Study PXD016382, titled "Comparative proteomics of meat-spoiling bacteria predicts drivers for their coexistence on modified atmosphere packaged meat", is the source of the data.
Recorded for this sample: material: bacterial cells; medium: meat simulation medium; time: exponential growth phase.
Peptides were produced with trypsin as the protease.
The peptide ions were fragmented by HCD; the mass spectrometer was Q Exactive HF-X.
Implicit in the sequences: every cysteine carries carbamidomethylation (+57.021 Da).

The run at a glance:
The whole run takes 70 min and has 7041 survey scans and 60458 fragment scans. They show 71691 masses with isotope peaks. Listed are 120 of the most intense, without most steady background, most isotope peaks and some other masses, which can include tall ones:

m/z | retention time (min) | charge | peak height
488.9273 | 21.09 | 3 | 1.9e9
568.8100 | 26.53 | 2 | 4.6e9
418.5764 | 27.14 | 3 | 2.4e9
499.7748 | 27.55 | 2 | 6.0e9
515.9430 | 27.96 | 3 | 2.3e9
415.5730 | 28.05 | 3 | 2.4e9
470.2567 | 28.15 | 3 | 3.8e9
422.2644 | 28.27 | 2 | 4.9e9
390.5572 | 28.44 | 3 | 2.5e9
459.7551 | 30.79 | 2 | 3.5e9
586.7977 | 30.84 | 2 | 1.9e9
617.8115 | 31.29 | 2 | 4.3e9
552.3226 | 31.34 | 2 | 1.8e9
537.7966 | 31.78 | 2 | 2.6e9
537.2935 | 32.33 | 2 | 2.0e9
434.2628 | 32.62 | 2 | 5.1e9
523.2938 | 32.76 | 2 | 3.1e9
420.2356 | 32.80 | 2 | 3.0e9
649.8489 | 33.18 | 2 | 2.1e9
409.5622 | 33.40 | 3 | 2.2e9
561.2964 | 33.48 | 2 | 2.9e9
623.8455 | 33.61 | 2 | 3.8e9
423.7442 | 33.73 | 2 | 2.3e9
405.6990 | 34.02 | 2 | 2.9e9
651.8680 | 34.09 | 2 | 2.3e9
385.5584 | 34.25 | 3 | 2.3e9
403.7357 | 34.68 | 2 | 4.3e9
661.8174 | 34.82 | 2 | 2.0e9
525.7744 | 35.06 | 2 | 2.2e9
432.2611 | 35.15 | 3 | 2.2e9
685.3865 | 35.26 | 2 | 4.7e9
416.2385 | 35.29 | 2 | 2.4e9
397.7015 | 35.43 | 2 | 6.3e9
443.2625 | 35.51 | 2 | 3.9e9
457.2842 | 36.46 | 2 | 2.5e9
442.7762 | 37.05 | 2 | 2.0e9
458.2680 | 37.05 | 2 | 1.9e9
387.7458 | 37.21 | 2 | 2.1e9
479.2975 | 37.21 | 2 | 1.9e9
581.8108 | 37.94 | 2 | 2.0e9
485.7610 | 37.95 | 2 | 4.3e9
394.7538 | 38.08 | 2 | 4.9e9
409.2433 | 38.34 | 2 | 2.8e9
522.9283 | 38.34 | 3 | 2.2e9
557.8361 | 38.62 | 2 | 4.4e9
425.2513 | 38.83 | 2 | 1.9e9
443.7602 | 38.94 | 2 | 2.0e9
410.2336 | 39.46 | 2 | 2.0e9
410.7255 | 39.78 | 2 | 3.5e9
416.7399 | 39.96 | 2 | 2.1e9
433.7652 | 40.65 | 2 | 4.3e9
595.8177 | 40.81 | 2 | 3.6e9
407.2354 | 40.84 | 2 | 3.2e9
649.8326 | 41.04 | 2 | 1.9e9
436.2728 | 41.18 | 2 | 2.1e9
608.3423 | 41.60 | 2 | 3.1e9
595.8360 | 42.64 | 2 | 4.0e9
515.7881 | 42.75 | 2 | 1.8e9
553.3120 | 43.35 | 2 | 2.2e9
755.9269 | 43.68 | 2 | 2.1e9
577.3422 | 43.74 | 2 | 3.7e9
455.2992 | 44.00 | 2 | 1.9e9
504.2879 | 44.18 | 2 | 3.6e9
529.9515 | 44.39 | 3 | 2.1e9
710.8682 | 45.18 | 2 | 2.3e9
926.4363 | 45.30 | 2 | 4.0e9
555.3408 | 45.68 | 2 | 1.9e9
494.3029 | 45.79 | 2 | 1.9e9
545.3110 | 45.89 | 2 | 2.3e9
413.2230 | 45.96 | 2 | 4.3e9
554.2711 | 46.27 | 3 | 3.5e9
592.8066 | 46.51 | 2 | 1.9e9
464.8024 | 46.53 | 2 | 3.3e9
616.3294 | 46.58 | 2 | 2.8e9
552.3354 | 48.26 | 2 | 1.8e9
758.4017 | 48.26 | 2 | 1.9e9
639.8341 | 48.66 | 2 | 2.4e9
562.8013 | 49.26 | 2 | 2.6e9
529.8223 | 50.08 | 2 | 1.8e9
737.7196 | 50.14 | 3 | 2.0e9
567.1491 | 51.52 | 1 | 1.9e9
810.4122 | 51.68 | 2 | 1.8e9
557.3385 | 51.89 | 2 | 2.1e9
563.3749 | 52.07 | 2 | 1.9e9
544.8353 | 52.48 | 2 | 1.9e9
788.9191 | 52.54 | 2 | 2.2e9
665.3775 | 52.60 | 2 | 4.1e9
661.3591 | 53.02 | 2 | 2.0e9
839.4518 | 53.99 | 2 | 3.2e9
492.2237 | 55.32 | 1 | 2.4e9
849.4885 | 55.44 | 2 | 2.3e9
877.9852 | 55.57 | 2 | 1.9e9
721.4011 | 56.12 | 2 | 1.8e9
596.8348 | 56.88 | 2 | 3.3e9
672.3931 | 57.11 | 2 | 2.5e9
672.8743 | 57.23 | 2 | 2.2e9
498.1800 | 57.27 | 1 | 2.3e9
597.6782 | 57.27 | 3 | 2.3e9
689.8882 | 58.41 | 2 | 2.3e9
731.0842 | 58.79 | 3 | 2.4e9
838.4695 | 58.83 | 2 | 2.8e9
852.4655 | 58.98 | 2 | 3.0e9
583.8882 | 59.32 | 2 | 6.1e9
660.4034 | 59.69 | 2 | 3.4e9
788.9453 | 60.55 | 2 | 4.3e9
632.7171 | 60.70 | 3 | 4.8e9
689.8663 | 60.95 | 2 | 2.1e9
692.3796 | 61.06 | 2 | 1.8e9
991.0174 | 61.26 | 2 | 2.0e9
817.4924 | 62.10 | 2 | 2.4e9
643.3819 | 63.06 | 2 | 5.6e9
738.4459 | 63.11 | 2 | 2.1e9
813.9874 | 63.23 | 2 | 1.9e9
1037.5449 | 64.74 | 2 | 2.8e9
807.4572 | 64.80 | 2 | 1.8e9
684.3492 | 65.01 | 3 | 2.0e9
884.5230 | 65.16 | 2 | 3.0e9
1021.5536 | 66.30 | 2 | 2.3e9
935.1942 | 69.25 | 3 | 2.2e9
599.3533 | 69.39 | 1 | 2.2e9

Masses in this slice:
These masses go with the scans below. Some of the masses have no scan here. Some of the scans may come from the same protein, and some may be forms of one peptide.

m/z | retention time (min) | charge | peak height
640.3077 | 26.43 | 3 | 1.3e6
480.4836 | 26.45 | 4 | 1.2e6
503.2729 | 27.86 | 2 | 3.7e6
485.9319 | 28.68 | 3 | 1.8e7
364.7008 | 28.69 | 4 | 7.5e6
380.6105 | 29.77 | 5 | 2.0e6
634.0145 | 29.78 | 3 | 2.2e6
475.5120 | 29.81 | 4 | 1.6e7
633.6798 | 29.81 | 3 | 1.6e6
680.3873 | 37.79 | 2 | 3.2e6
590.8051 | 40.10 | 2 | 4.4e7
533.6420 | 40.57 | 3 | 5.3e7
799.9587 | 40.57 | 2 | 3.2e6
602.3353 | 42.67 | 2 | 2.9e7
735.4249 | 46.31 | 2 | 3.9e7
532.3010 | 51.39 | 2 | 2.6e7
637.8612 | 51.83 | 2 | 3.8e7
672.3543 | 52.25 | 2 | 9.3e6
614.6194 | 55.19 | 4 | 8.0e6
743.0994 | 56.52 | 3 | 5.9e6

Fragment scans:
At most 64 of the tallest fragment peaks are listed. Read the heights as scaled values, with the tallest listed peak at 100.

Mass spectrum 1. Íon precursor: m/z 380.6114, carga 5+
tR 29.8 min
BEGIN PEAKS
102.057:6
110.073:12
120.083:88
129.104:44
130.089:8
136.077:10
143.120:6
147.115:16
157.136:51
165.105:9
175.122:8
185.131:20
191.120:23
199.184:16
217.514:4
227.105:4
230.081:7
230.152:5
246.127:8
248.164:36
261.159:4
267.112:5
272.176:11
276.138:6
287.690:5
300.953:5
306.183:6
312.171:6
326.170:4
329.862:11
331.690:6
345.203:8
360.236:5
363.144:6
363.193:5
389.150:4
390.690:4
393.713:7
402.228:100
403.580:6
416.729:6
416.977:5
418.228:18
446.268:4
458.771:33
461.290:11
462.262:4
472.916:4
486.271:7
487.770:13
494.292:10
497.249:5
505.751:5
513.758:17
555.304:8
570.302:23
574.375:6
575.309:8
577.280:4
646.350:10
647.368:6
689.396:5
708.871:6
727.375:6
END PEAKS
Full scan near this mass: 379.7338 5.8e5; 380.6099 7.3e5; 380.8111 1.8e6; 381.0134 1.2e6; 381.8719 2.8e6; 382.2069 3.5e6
Matches:
1) AFQAEHKLPETGKVDTK - 0.90
Annotated peaks:
102.057: immonium E
110.073: immonium H
120.083: immonium F
129.104: y1-18
130.089: y1-17
147.115: y1
191.120: a2
230.152: y2-18
248.164: y2
363.193: y3
462.262: y4
487.770: y9^2

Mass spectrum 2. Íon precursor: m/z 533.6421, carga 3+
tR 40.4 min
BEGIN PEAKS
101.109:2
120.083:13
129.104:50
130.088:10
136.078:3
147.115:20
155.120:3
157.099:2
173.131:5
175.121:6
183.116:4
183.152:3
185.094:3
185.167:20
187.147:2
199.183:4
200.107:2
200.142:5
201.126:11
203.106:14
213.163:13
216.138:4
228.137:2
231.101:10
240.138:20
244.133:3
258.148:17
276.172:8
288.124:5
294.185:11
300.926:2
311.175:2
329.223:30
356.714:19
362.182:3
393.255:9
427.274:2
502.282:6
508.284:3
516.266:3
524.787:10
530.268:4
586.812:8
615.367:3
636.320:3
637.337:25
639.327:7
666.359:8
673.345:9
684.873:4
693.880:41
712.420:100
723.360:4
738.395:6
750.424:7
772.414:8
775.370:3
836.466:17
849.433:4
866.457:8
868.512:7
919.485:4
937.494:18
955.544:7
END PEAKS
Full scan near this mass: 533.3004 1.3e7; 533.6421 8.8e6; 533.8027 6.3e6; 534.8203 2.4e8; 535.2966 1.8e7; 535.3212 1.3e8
Matches:
1) VLLTIQRPGESETR - 0.99
Annotated peaks:
175.121: y1
185.167: a2
213.163: b2
276.172: y2
530.268: y9^2
586.812: y10^2
637.337: y11^2
684.873: y12-18^2
693.880: y12^2
750.424: y13^2
775.370: y7
Another precursor seems to contribute: KAQVMDVFK, charge 2, m/z 533.30; its peaks: y1 147.115, b2 200.142, y2 294.185, y3 393.255, b4 427.274, y4 508.284, y5 639.327, b6 673.345, y6 738.395, b7 772.414, y7 866.457, b8 919.485, y8 937.494

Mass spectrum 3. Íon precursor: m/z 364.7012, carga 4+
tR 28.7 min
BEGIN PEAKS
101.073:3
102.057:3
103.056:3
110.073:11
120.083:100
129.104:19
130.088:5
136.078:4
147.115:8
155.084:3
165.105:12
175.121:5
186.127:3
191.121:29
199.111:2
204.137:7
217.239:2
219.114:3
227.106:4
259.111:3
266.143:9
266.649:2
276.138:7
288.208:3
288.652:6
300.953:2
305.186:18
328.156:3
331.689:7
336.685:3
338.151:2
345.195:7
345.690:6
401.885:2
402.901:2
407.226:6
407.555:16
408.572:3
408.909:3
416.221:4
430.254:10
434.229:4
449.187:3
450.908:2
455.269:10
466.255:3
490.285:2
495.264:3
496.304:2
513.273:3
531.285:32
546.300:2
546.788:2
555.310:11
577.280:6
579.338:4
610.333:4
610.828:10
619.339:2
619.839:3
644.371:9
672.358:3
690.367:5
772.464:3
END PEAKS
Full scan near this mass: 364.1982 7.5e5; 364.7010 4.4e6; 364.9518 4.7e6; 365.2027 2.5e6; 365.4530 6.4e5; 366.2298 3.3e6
Matches:
1) AFQAEHKLPETGK - 0.99
Annotated peaks:
101.073: immonium Q
102.057: immonium E
110.073: immonium H
120.083: immonium F
129.104: y1-18
130.088: y1-17
147.115: y1
186.127: y2-18
191.121: a2
199.111: int. PE-28
204.137: y2
219.114: b2
227.106: int. PE
266.143: y5^2
276.138: int. FQ
305.186: y3
328.156: int. PET
338.151: int. AEH
416.221: y4-18
434.229: y4
455.269: y8^2
513.273: y5-18
531.285: y5
546.300: y10-18^2
555.310: y10^2
610.333: y11-18^2
610.828: y11-17^2
619.339: y11^2
619.839: y11^2 iso1
644.371: y6
772.464: y7

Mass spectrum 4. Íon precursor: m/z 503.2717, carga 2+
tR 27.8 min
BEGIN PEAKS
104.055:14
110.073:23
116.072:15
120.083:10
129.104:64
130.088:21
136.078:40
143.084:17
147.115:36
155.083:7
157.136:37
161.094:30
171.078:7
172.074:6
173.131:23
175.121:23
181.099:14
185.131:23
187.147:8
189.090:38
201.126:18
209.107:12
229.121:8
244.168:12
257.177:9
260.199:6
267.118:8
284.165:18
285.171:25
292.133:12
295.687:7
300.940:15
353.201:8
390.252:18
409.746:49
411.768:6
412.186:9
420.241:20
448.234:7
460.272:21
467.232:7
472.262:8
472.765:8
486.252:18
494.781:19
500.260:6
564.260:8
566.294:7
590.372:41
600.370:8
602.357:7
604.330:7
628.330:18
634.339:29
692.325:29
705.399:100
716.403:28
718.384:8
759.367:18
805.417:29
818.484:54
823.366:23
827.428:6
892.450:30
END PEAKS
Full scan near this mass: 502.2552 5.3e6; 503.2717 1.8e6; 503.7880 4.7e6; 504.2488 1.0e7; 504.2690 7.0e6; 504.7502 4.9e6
Matches:
1) LSSNDTQLK - 0.90
Annotated peaks:
129.104: y1-18
130.088: y1-17
147.115: y1
173.131: a2
201.126: b2
260.199: y2
718.384: y6
805.417: y7
892.450: y8

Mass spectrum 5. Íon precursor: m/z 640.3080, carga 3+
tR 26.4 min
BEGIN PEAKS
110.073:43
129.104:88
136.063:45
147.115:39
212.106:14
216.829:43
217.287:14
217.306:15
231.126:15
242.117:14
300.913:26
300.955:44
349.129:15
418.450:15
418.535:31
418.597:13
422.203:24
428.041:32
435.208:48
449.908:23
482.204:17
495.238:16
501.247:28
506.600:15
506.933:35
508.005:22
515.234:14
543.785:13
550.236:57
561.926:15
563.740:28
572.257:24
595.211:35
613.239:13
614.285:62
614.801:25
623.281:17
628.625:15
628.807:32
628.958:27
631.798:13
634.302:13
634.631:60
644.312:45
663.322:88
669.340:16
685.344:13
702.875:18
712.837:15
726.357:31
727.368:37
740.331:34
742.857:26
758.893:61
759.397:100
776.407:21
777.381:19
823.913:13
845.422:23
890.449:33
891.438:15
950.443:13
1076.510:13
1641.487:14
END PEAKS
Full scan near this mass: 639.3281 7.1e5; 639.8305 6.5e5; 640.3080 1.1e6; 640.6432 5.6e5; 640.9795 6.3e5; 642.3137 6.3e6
Matches:
1) DNHKHPNGENIIDCQK - 0.99
Annotated peaks:
110.073: immonium H
129.104: y1-18
147.115: y1
212.106: int. PN
349.129: b3-18
422.203: b7^2
435.208: y3
495.238: b4
501.247: y8-18^2
515.234: b9^2
550.236: y4
563.740: b10-17^2
572.257: b10^2
614.285: b5-18
634.302: parent-18^3
634.631: parent-17^3
644.312: y11^2
663.322: y5
685.344: b12^2
712.837: y12^2
742.857: b13^2
776.407: y6
845.422: y14^2
890.449: y7
1076.510: y9

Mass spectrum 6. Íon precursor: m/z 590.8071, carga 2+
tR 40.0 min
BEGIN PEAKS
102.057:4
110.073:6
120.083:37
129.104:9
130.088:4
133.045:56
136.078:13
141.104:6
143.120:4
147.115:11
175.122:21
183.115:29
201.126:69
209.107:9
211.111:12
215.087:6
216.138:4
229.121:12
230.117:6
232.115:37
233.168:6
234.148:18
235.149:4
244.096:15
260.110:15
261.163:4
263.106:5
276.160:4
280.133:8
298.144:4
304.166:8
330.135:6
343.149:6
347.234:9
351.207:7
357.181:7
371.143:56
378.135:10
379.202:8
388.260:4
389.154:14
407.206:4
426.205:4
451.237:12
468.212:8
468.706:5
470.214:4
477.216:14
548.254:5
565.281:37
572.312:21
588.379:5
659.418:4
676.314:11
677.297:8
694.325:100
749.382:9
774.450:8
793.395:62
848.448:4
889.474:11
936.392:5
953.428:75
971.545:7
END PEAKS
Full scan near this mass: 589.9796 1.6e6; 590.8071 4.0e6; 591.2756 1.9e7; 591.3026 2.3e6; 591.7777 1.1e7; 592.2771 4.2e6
Matches:
1) GSFDDATVAAVK - 0.90
Annotated peaks:
120.083: immonium F
129.104: y1-18
130.088: y1-17
147.115: y1
388.260: y4
389.154: b4-18
588.379: y6
659.418: y7
774.450: y8
889.474: y9
Another precursor seems to contribute: EVCVENFER, charge 2, m/z 591.27; its peaks: y1 175.122, b2 229.121, y2 304.166, y3 451.237, y4 565.281, y5 694.325, y6 793.395, y7 953.428

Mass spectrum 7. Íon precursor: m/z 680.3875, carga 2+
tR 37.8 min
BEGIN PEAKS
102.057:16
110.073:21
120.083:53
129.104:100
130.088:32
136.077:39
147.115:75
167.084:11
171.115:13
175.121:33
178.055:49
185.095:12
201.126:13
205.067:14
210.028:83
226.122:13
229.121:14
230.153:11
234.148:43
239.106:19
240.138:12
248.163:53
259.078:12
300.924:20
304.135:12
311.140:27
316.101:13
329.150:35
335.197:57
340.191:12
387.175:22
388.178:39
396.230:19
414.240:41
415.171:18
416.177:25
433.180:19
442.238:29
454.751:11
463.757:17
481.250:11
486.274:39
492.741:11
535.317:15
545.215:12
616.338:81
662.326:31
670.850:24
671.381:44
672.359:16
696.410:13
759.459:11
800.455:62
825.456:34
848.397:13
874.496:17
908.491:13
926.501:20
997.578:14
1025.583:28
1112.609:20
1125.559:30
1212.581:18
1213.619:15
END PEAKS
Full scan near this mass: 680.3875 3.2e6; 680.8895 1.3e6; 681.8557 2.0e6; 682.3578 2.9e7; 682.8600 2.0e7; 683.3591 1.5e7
Matches:
1) RDTIPIETVSTK - 0.99
Annotated peaks:
102.057: immonium E
129.104: y1-18
130.088: y1-17
147.115: y1
230.153: y2-18
248.163: y2
335.197: y3
340.191: b6-17^2
454.751: b8-18^2
463.757: b8^2
486.274: b4
535.317: y5
671.381: parent-18^2
696.410: b6
825.456: b7
874.496: y8
908.491: b8-18
926.501: b8
997.578: a9
1025.583: b9
1112.609: b10

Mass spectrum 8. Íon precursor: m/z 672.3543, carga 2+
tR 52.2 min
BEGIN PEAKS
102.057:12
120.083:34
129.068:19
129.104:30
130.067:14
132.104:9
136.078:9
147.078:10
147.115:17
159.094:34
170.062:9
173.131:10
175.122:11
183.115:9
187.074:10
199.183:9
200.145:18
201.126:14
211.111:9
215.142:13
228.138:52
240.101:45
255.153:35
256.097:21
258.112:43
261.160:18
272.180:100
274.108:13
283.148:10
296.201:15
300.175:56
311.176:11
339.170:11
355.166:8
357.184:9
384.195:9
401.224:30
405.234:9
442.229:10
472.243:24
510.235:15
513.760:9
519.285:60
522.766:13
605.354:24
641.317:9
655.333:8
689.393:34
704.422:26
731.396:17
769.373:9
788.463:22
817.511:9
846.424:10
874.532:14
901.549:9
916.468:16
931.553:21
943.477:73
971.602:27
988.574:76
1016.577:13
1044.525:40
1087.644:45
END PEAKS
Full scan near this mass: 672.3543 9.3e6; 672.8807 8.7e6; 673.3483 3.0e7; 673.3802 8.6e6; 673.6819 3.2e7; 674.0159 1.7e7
Matches:
1) WLTPDGNWINK - 0.99
Annotated peaks:
129.104: y1-18
147.115: y1
159.094: immonium W
261.160: y2
272.180: a2
300.175: b2
401.224: b3
472.243: y8^2
513.760: y9-18^2
522.766: y9^2
731.396: y6
846.424: y7
943.477: y8
1044.525: y9
Another precursor seems to contribute: EQVGGGLVTVMVR, charge 2, m/z 672.88; its peaks: y1 175.122, b2 258.112, b3 357.184, y3 405.234, y5 605.354, y6 704.422, y7 817.511, y8 874.532, y9 931.553, y10 988.574, y11 1087.644

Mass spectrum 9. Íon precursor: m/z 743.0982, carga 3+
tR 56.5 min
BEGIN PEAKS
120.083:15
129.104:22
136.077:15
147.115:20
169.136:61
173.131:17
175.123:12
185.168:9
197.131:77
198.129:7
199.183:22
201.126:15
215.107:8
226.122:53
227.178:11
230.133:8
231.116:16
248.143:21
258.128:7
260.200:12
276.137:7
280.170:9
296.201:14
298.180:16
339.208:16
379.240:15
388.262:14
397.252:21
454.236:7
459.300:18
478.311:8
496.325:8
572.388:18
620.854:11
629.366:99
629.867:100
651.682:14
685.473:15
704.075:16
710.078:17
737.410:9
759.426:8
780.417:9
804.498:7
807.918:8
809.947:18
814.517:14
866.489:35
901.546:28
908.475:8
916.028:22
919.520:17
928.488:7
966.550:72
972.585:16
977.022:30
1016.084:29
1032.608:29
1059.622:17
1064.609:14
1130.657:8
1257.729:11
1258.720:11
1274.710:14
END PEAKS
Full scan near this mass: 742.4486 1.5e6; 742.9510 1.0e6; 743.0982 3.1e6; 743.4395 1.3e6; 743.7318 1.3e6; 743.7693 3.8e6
Matches:
1) VPVTVLTDKGSASASEILAGALK - 0.99
Annotated peaks:
129.104: y1-18
147.115: y1
169.136: a2
173.131: int. VT-28
197.131: b2
201.126: int. VT
260.200: y2
280.170: int. PVT-18
296.201: b3
298.180: int. PVT
379.240: b4-18
388.262: y4
397.252: b4
459.300: y5
478.311: b5-18
496.325: b5
572.388: y6
685.473: y7
710.078: y22^3
759.426: y16^2
809.947: y17^2
814.517: y8
866.489: y18^2
901.546: y9
916.028: y19^2
966.550: y20^2
972.585: y10
1016.084: y21^2
1059.622: y11
1064.609: y22^2
1130.657: y12
1274.710: y14
Another precursor seems to contribute: LLPQLDATTIASIK, charge 2, m/z 742.45; its peaks: b2 227.178, y8 804.498, y9 919.520, y10 1032.608, y12 1257.729

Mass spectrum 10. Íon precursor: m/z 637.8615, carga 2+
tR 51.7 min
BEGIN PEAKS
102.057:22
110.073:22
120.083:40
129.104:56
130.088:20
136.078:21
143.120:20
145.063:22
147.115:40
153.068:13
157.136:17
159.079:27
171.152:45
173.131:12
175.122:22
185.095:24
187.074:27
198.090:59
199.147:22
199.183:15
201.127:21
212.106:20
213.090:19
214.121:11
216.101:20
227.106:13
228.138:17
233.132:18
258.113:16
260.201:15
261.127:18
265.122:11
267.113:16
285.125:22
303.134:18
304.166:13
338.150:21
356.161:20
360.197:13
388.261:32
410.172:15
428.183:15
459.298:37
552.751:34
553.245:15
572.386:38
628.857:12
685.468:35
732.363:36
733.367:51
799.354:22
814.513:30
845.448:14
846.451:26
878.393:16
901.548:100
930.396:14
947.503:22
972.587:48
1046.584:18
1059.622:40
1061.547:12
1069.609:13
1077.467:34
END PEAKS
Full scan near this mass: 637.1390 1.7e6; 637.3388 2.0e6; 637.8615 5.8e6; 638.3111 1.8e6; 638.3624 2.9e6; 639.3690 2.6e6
Against scan 9, the neutral mass is about 952.56 Da lighter. Recurring here: scan 9's y4, y5, y6, y7, y8, y9, y10 and y11.
Matches:
1) GSASASEILAGALK - 0.99
Annotated peaks:
102.057: immonium E
129.104: y1-18
130.088: y1-17
145.063: b2
147.115: y1
198.090: b3-18
216.101: b3
260.201: y2
285.125: b4-18
303.134: b4
356.161: b5-18
388.261: y4
459.298: y5
572.386: y6
628.857: parent-18^2
685.468: y7
814.513: y8
901.548: y9
972.587: y10
1059.622: y11

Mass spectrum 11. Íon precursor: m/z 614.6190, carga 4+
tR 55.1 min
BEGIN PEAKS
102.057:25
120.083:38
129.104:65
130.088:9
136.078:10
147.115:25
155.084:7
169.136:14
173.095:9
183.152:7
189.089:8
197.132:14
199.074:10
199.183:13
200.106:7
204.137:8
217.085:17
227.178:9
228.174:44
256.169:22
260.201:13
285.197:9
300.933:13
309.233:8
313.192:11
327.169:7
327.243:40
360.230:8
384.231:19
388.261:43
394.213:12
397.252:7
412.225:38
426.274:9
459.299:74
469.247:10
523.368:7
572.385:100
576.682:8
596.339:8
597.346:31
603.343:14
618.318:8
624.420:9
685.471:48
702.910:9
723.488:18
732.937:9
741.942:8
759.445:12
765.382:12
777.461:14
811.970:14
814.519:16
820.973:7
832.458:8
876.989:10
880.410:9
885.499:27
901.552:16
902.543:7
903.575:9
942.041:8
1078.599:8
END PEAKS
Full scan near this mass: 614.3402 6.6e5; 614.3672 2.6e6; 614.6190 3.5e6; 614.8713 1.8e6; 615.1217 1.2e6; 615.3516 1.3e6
Matches:
1) VKVPVTVLTDKGSASASEILAGALK picked at isotope +1 - 0.99
Annotated peaks:
102.057: immonium E
129.104: y1-18
130.088: y1-17
147.115: y1
169.136: int. VP-28
189.089: int. TD-28
197.132: int. VP
199.074: int. TD-18
199.183: int. IL-28
200.106: int. AGA
204.137: b4-17^2
217.085: int. TD
227.178: int. IL
228.174: b2
260.201: y2
309.233: b3-18
313.192: int. LAGA
327.243: b3
388.261: y4
397.252: int. VPVT
459.299: y5
523.368: b5
572.385: y6
624.420: b6
685.471: y7
723.488: b7
732.937: b15-18^2
741.942: b15^2
777.461: b16^2
811.970: b17-18^2
814.519: y8
820.973: b17^2
876.989: b18-17^2
885.499: b18^2
901.552: y9
942.041: b19^2

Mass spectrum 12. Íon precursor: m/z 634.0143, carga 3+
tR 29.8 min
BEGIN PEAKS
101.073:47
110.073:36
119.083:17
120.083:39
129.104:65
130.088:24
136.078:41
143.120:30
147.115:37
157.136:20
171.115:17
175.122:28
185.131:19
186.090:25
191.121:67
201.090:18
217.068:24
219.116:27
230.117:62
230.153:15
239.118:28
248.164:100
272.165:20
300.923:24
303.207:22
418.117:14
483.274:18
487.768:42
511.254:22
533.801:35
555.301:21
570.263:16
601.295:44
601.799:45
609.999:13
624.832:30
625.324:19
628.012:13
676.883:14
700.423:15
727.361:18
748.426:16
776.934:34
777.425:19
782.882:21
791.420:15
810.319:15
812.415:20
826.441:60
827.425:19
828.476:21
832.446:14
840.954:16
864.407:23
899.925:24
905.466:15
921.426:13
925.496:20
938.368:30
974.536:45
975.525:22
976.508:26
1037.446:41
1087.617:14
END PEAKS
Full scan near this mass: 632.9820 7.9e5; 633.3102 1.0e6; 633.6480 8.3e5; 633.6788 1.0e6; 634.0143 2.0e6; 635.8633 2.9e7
Matches:
1) AFQAEHKLPETGKVDTK picked at isotope +1 - 0.99
Annotated peaks:
101.073: immonium Q
110.073: immonium H
120.083: immonium F
129.104: y1-18
130.088: y1-17
147.115: y1
191.121: a2
219.116: b2
230.153: y2-18
248.164: y2
487.768: y9^2
609.999: y16^3
628.012: parent-17^3
676.883: y12^2
748.426: y7
776.934: y14^2
812.415: b7
826.441: b15^2
832.446: y15-17^2
840.954: y15^2
925.496: b8
974.536: y9
1087.617: y10

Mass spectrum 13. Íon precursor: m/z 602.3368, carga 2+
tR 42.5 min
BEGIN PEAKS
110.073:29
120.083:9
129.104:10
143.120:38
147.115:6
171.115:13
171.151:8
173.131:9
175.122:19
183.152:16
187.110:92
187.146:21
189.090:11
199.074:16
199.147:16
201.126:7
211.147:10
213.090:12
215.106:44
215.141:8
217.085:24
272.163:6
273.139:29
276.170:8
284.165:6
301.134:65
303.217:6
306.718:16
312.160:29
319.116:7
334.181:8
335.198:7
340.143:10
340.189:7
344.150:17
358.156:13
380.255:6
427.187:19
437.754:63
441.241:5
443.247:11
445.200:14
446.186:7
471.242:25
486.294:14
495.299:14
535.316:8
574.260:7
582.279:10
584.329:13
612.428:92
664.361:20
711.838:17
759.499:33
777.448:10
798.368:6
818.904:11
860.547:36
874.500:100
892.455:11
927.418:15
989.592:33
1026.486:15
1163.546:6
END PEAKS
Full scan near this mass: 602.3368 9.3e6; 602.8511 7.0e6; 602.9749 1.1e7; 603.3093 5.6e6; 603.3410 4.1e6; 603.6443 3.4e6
Relative to scan 7, the neutral mass is about 156.10 Da lighter. Recurring here: scan 7's y1, y3, y5 and y8.
Matches:
1) DTIPIETVSTK - 0.99
Annotated peaks:
129.104: y1-18
147.115: y1
189.090: a2
199.074: b2-18
217.085: b2
312.160: b3-18
335.198: y3
340.189: int. PIE
437.754: y8^2
441.241: int. PIET
535.316: y5
664.361: y6
777.448: y7
874.500: y8
Another precursor seems to contribute: GITISTAHVEYETETR, charge 3, m/z 602.97; its peaks: b2 171.115, y1 175.122, b3 272.163, y2 276.170, y7 927.418, y8 1026.486, y9 1163.546

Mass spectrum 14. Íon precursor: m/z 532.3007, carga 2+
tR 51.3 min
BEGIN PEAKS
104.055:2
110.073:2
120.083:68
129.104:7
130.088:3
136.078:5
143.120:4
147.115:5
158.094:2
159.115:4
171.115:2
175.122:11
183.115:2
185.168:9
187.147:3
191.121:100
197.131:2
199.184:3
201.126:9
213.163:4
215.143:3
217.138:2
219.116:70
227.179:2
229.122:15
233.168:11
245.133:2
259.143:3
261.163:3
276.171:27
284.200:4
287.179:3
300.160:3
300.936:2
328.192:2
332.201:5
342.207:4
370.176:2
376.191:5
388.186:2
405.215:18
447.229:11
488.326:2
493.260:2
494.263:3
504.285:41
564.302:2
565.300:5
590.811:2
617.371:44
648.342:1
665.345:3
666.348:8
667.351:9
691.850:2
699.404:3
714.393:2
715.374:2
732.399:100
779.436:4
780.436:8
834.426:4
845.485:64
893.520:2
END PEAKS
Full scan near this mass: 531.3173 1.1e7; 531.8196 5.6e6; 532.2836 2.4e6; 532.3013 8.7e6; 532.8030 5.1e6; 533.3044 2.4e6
Matches:
1) AFIDIVETR - 0.99
Annotated peaks:
120.083: immonium F
158.094: y1-17
175.122: y1
185.168: int. IV-28
191.121: a2
201.126: int. ID-28
213.163: int. IV
219.116: b2
229.122: int. ID
233.168: int. FI-28
259.143: y2-17
261.163: int. FI
276.171: y2
328.192: int. DIV
332.201: b3
342.207: int. IDI
376.191: int. FID
388.186: y3-17
405.215: y3
447.229: b4
504.285: y4
617.371: y5
714.393: y6-18
715.374: y6-17
732.399: y6
845.485: y7

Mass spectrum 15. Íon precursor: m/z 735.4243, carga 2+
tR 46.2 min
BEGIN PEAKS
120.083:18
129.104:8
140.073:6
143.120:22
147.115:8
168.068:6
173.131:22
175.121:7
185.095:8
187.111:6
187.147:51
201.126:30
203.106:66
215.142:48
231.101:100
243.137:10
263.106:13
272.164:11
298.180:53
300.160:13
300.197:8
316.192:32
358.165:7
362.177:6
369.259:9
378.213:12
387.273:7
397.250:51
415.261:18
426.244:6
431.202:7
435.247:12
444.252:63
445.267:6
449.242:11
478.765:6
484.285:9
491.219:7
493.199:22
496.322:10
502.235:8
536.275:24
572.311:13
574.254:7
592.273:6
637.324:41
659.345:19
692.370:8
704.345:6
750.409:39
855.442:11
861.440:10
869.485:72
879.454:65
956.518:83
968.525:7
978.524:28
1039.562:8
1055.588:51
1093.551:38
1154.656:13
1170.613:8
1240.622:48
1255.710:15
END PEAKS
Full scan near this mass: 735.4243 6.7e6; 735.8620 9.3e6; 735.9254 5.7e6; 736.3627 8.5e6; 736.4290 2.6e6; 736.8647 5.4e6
Matches:
1) TLTVVSPISGAPAEK - 0.99
Annotated peaks:
129.104: y1-18
147.115: y1
173.131: int. TV-28
185.095: int. SP
187.111: int. VS
187.147: a2
201.126: int. TV
215.142: b2
298.180: b3-18
300.197: int. TVV
316.192: b3
397.250: b4-18
415.261: b4
426.244: y4-18
435.247: y9^2
444.252: y4
478.765: y10^2
496.322: b5-18
572.311: y6
659.345: y7
869.485: y9
956.518: y10
1055.588: y11
1154.656: y12
1255.710: y13
Another precursor seems to contribute: TEFDVELTSAGSSK, charge 2, m/z 735.86; its peaks: b2 231.101, y5 449.242, b4 493.199, y6 536.275, b5 592.273, y7 637.324, y8 750.409, y9 879.454, y10 978.524, y11 1093.551, y12 1240.622

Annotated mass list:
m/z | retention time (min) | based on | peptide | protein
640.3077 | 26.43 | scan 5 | DNHKHPNGENIIDCQK | DUF2179 domain-containing protein (A0A2X0QMN4)
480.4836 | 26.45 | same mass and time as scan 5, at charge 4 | DNHKHPNGENIIDCQK | DUF2179 domain-containing protein (A0A2X0QMN4)
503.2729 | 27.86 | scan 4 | LSSNDTQLK | Peptidase S41 (A0A291KJA8)
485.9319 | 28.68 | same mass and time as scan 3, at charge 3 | AFQAEHKLPETGK | Peptidase S41 (A0A291KJA8)
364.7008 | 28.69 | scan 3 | AFQAEHKLPETGK | Peptidase S41 (A0A291KJA8)
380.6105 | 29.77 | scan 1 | AFQAEHKLPETGKVDTK | Peptidase S41 (A0A291KJA8)
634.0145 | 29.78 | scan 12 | AFQAEHKLPETGKVDTK picked at isotope +1 | Peptidase S41 (A0A291KJA8)
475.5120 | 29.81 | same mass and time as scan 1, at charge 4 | AFQAEHKLPETGKVDTK | Peptidase S41 (A0A291KJA8)
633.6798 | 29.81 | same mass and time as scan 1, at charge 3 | AFQAEHKLPETGKVDTK | Peptidase S41 (A0A291KJA8)
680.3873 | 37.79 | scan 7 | RDTIPIETVSTK | Peptidase S41 (A0A291KJA8)
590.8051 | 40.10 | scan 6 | GSFDDATVAAVK | Peptidase S41 (A0A291KJA8)
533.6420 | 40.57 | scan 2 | VLLTIQRPGESETR | Peptidase S41 (A0A291KJA8)
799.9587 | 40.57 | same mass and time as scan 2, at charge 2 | VLLTIQRPGESETR | Peptidase S41 (A0A291KJA8)
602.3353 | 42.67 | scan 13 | DTIPIETVSTK | Peptidase S41 (A0A291KJA8)
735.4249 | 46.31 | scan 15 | TLTVVSPISGAPAEK | Peptidase S41 (A0A291KJA8)
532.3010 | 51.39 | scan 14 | AFIDIVETR | DUF2179 domain-containing protein (A0A2X0QMN4)
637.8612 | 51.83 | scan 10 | GSASASEILAGALK | Peptidase S41 (A0A291KJA8)
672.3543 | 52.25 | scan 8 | WLTPDGNWINK | Peptidase S41 (A0A291KJA8)
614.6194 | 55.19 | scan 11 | VKVPVTVLTDKGSASASEILAGALK picked at isotope +1 | Peptidase S41 (A0A291KJA8)
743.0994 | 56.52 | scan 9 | VPVTVLTDKGSASASEILAGALK | Peptidase S41 (A0A291KJA8)

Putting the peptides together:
- Scans 1, 2, 3, 4, 6, 7, 8, 9, 10, 11, 12, 13 and 15: 12 peptides of Peptidase S41 (CNY62_11025, A0A291KJA8). These scans cover residues 100-114, 151-164, 170-181, 272-296, 333-343, 397-425 and 438-446 of its 458 residues.
- Scans 5 and 14: 2 peptides of DUF2179 domain-containing protein (BTBSAS_60099, A0A2X0QMN4). These scans cover residues 270-278 and 303-318 of its 349 residues.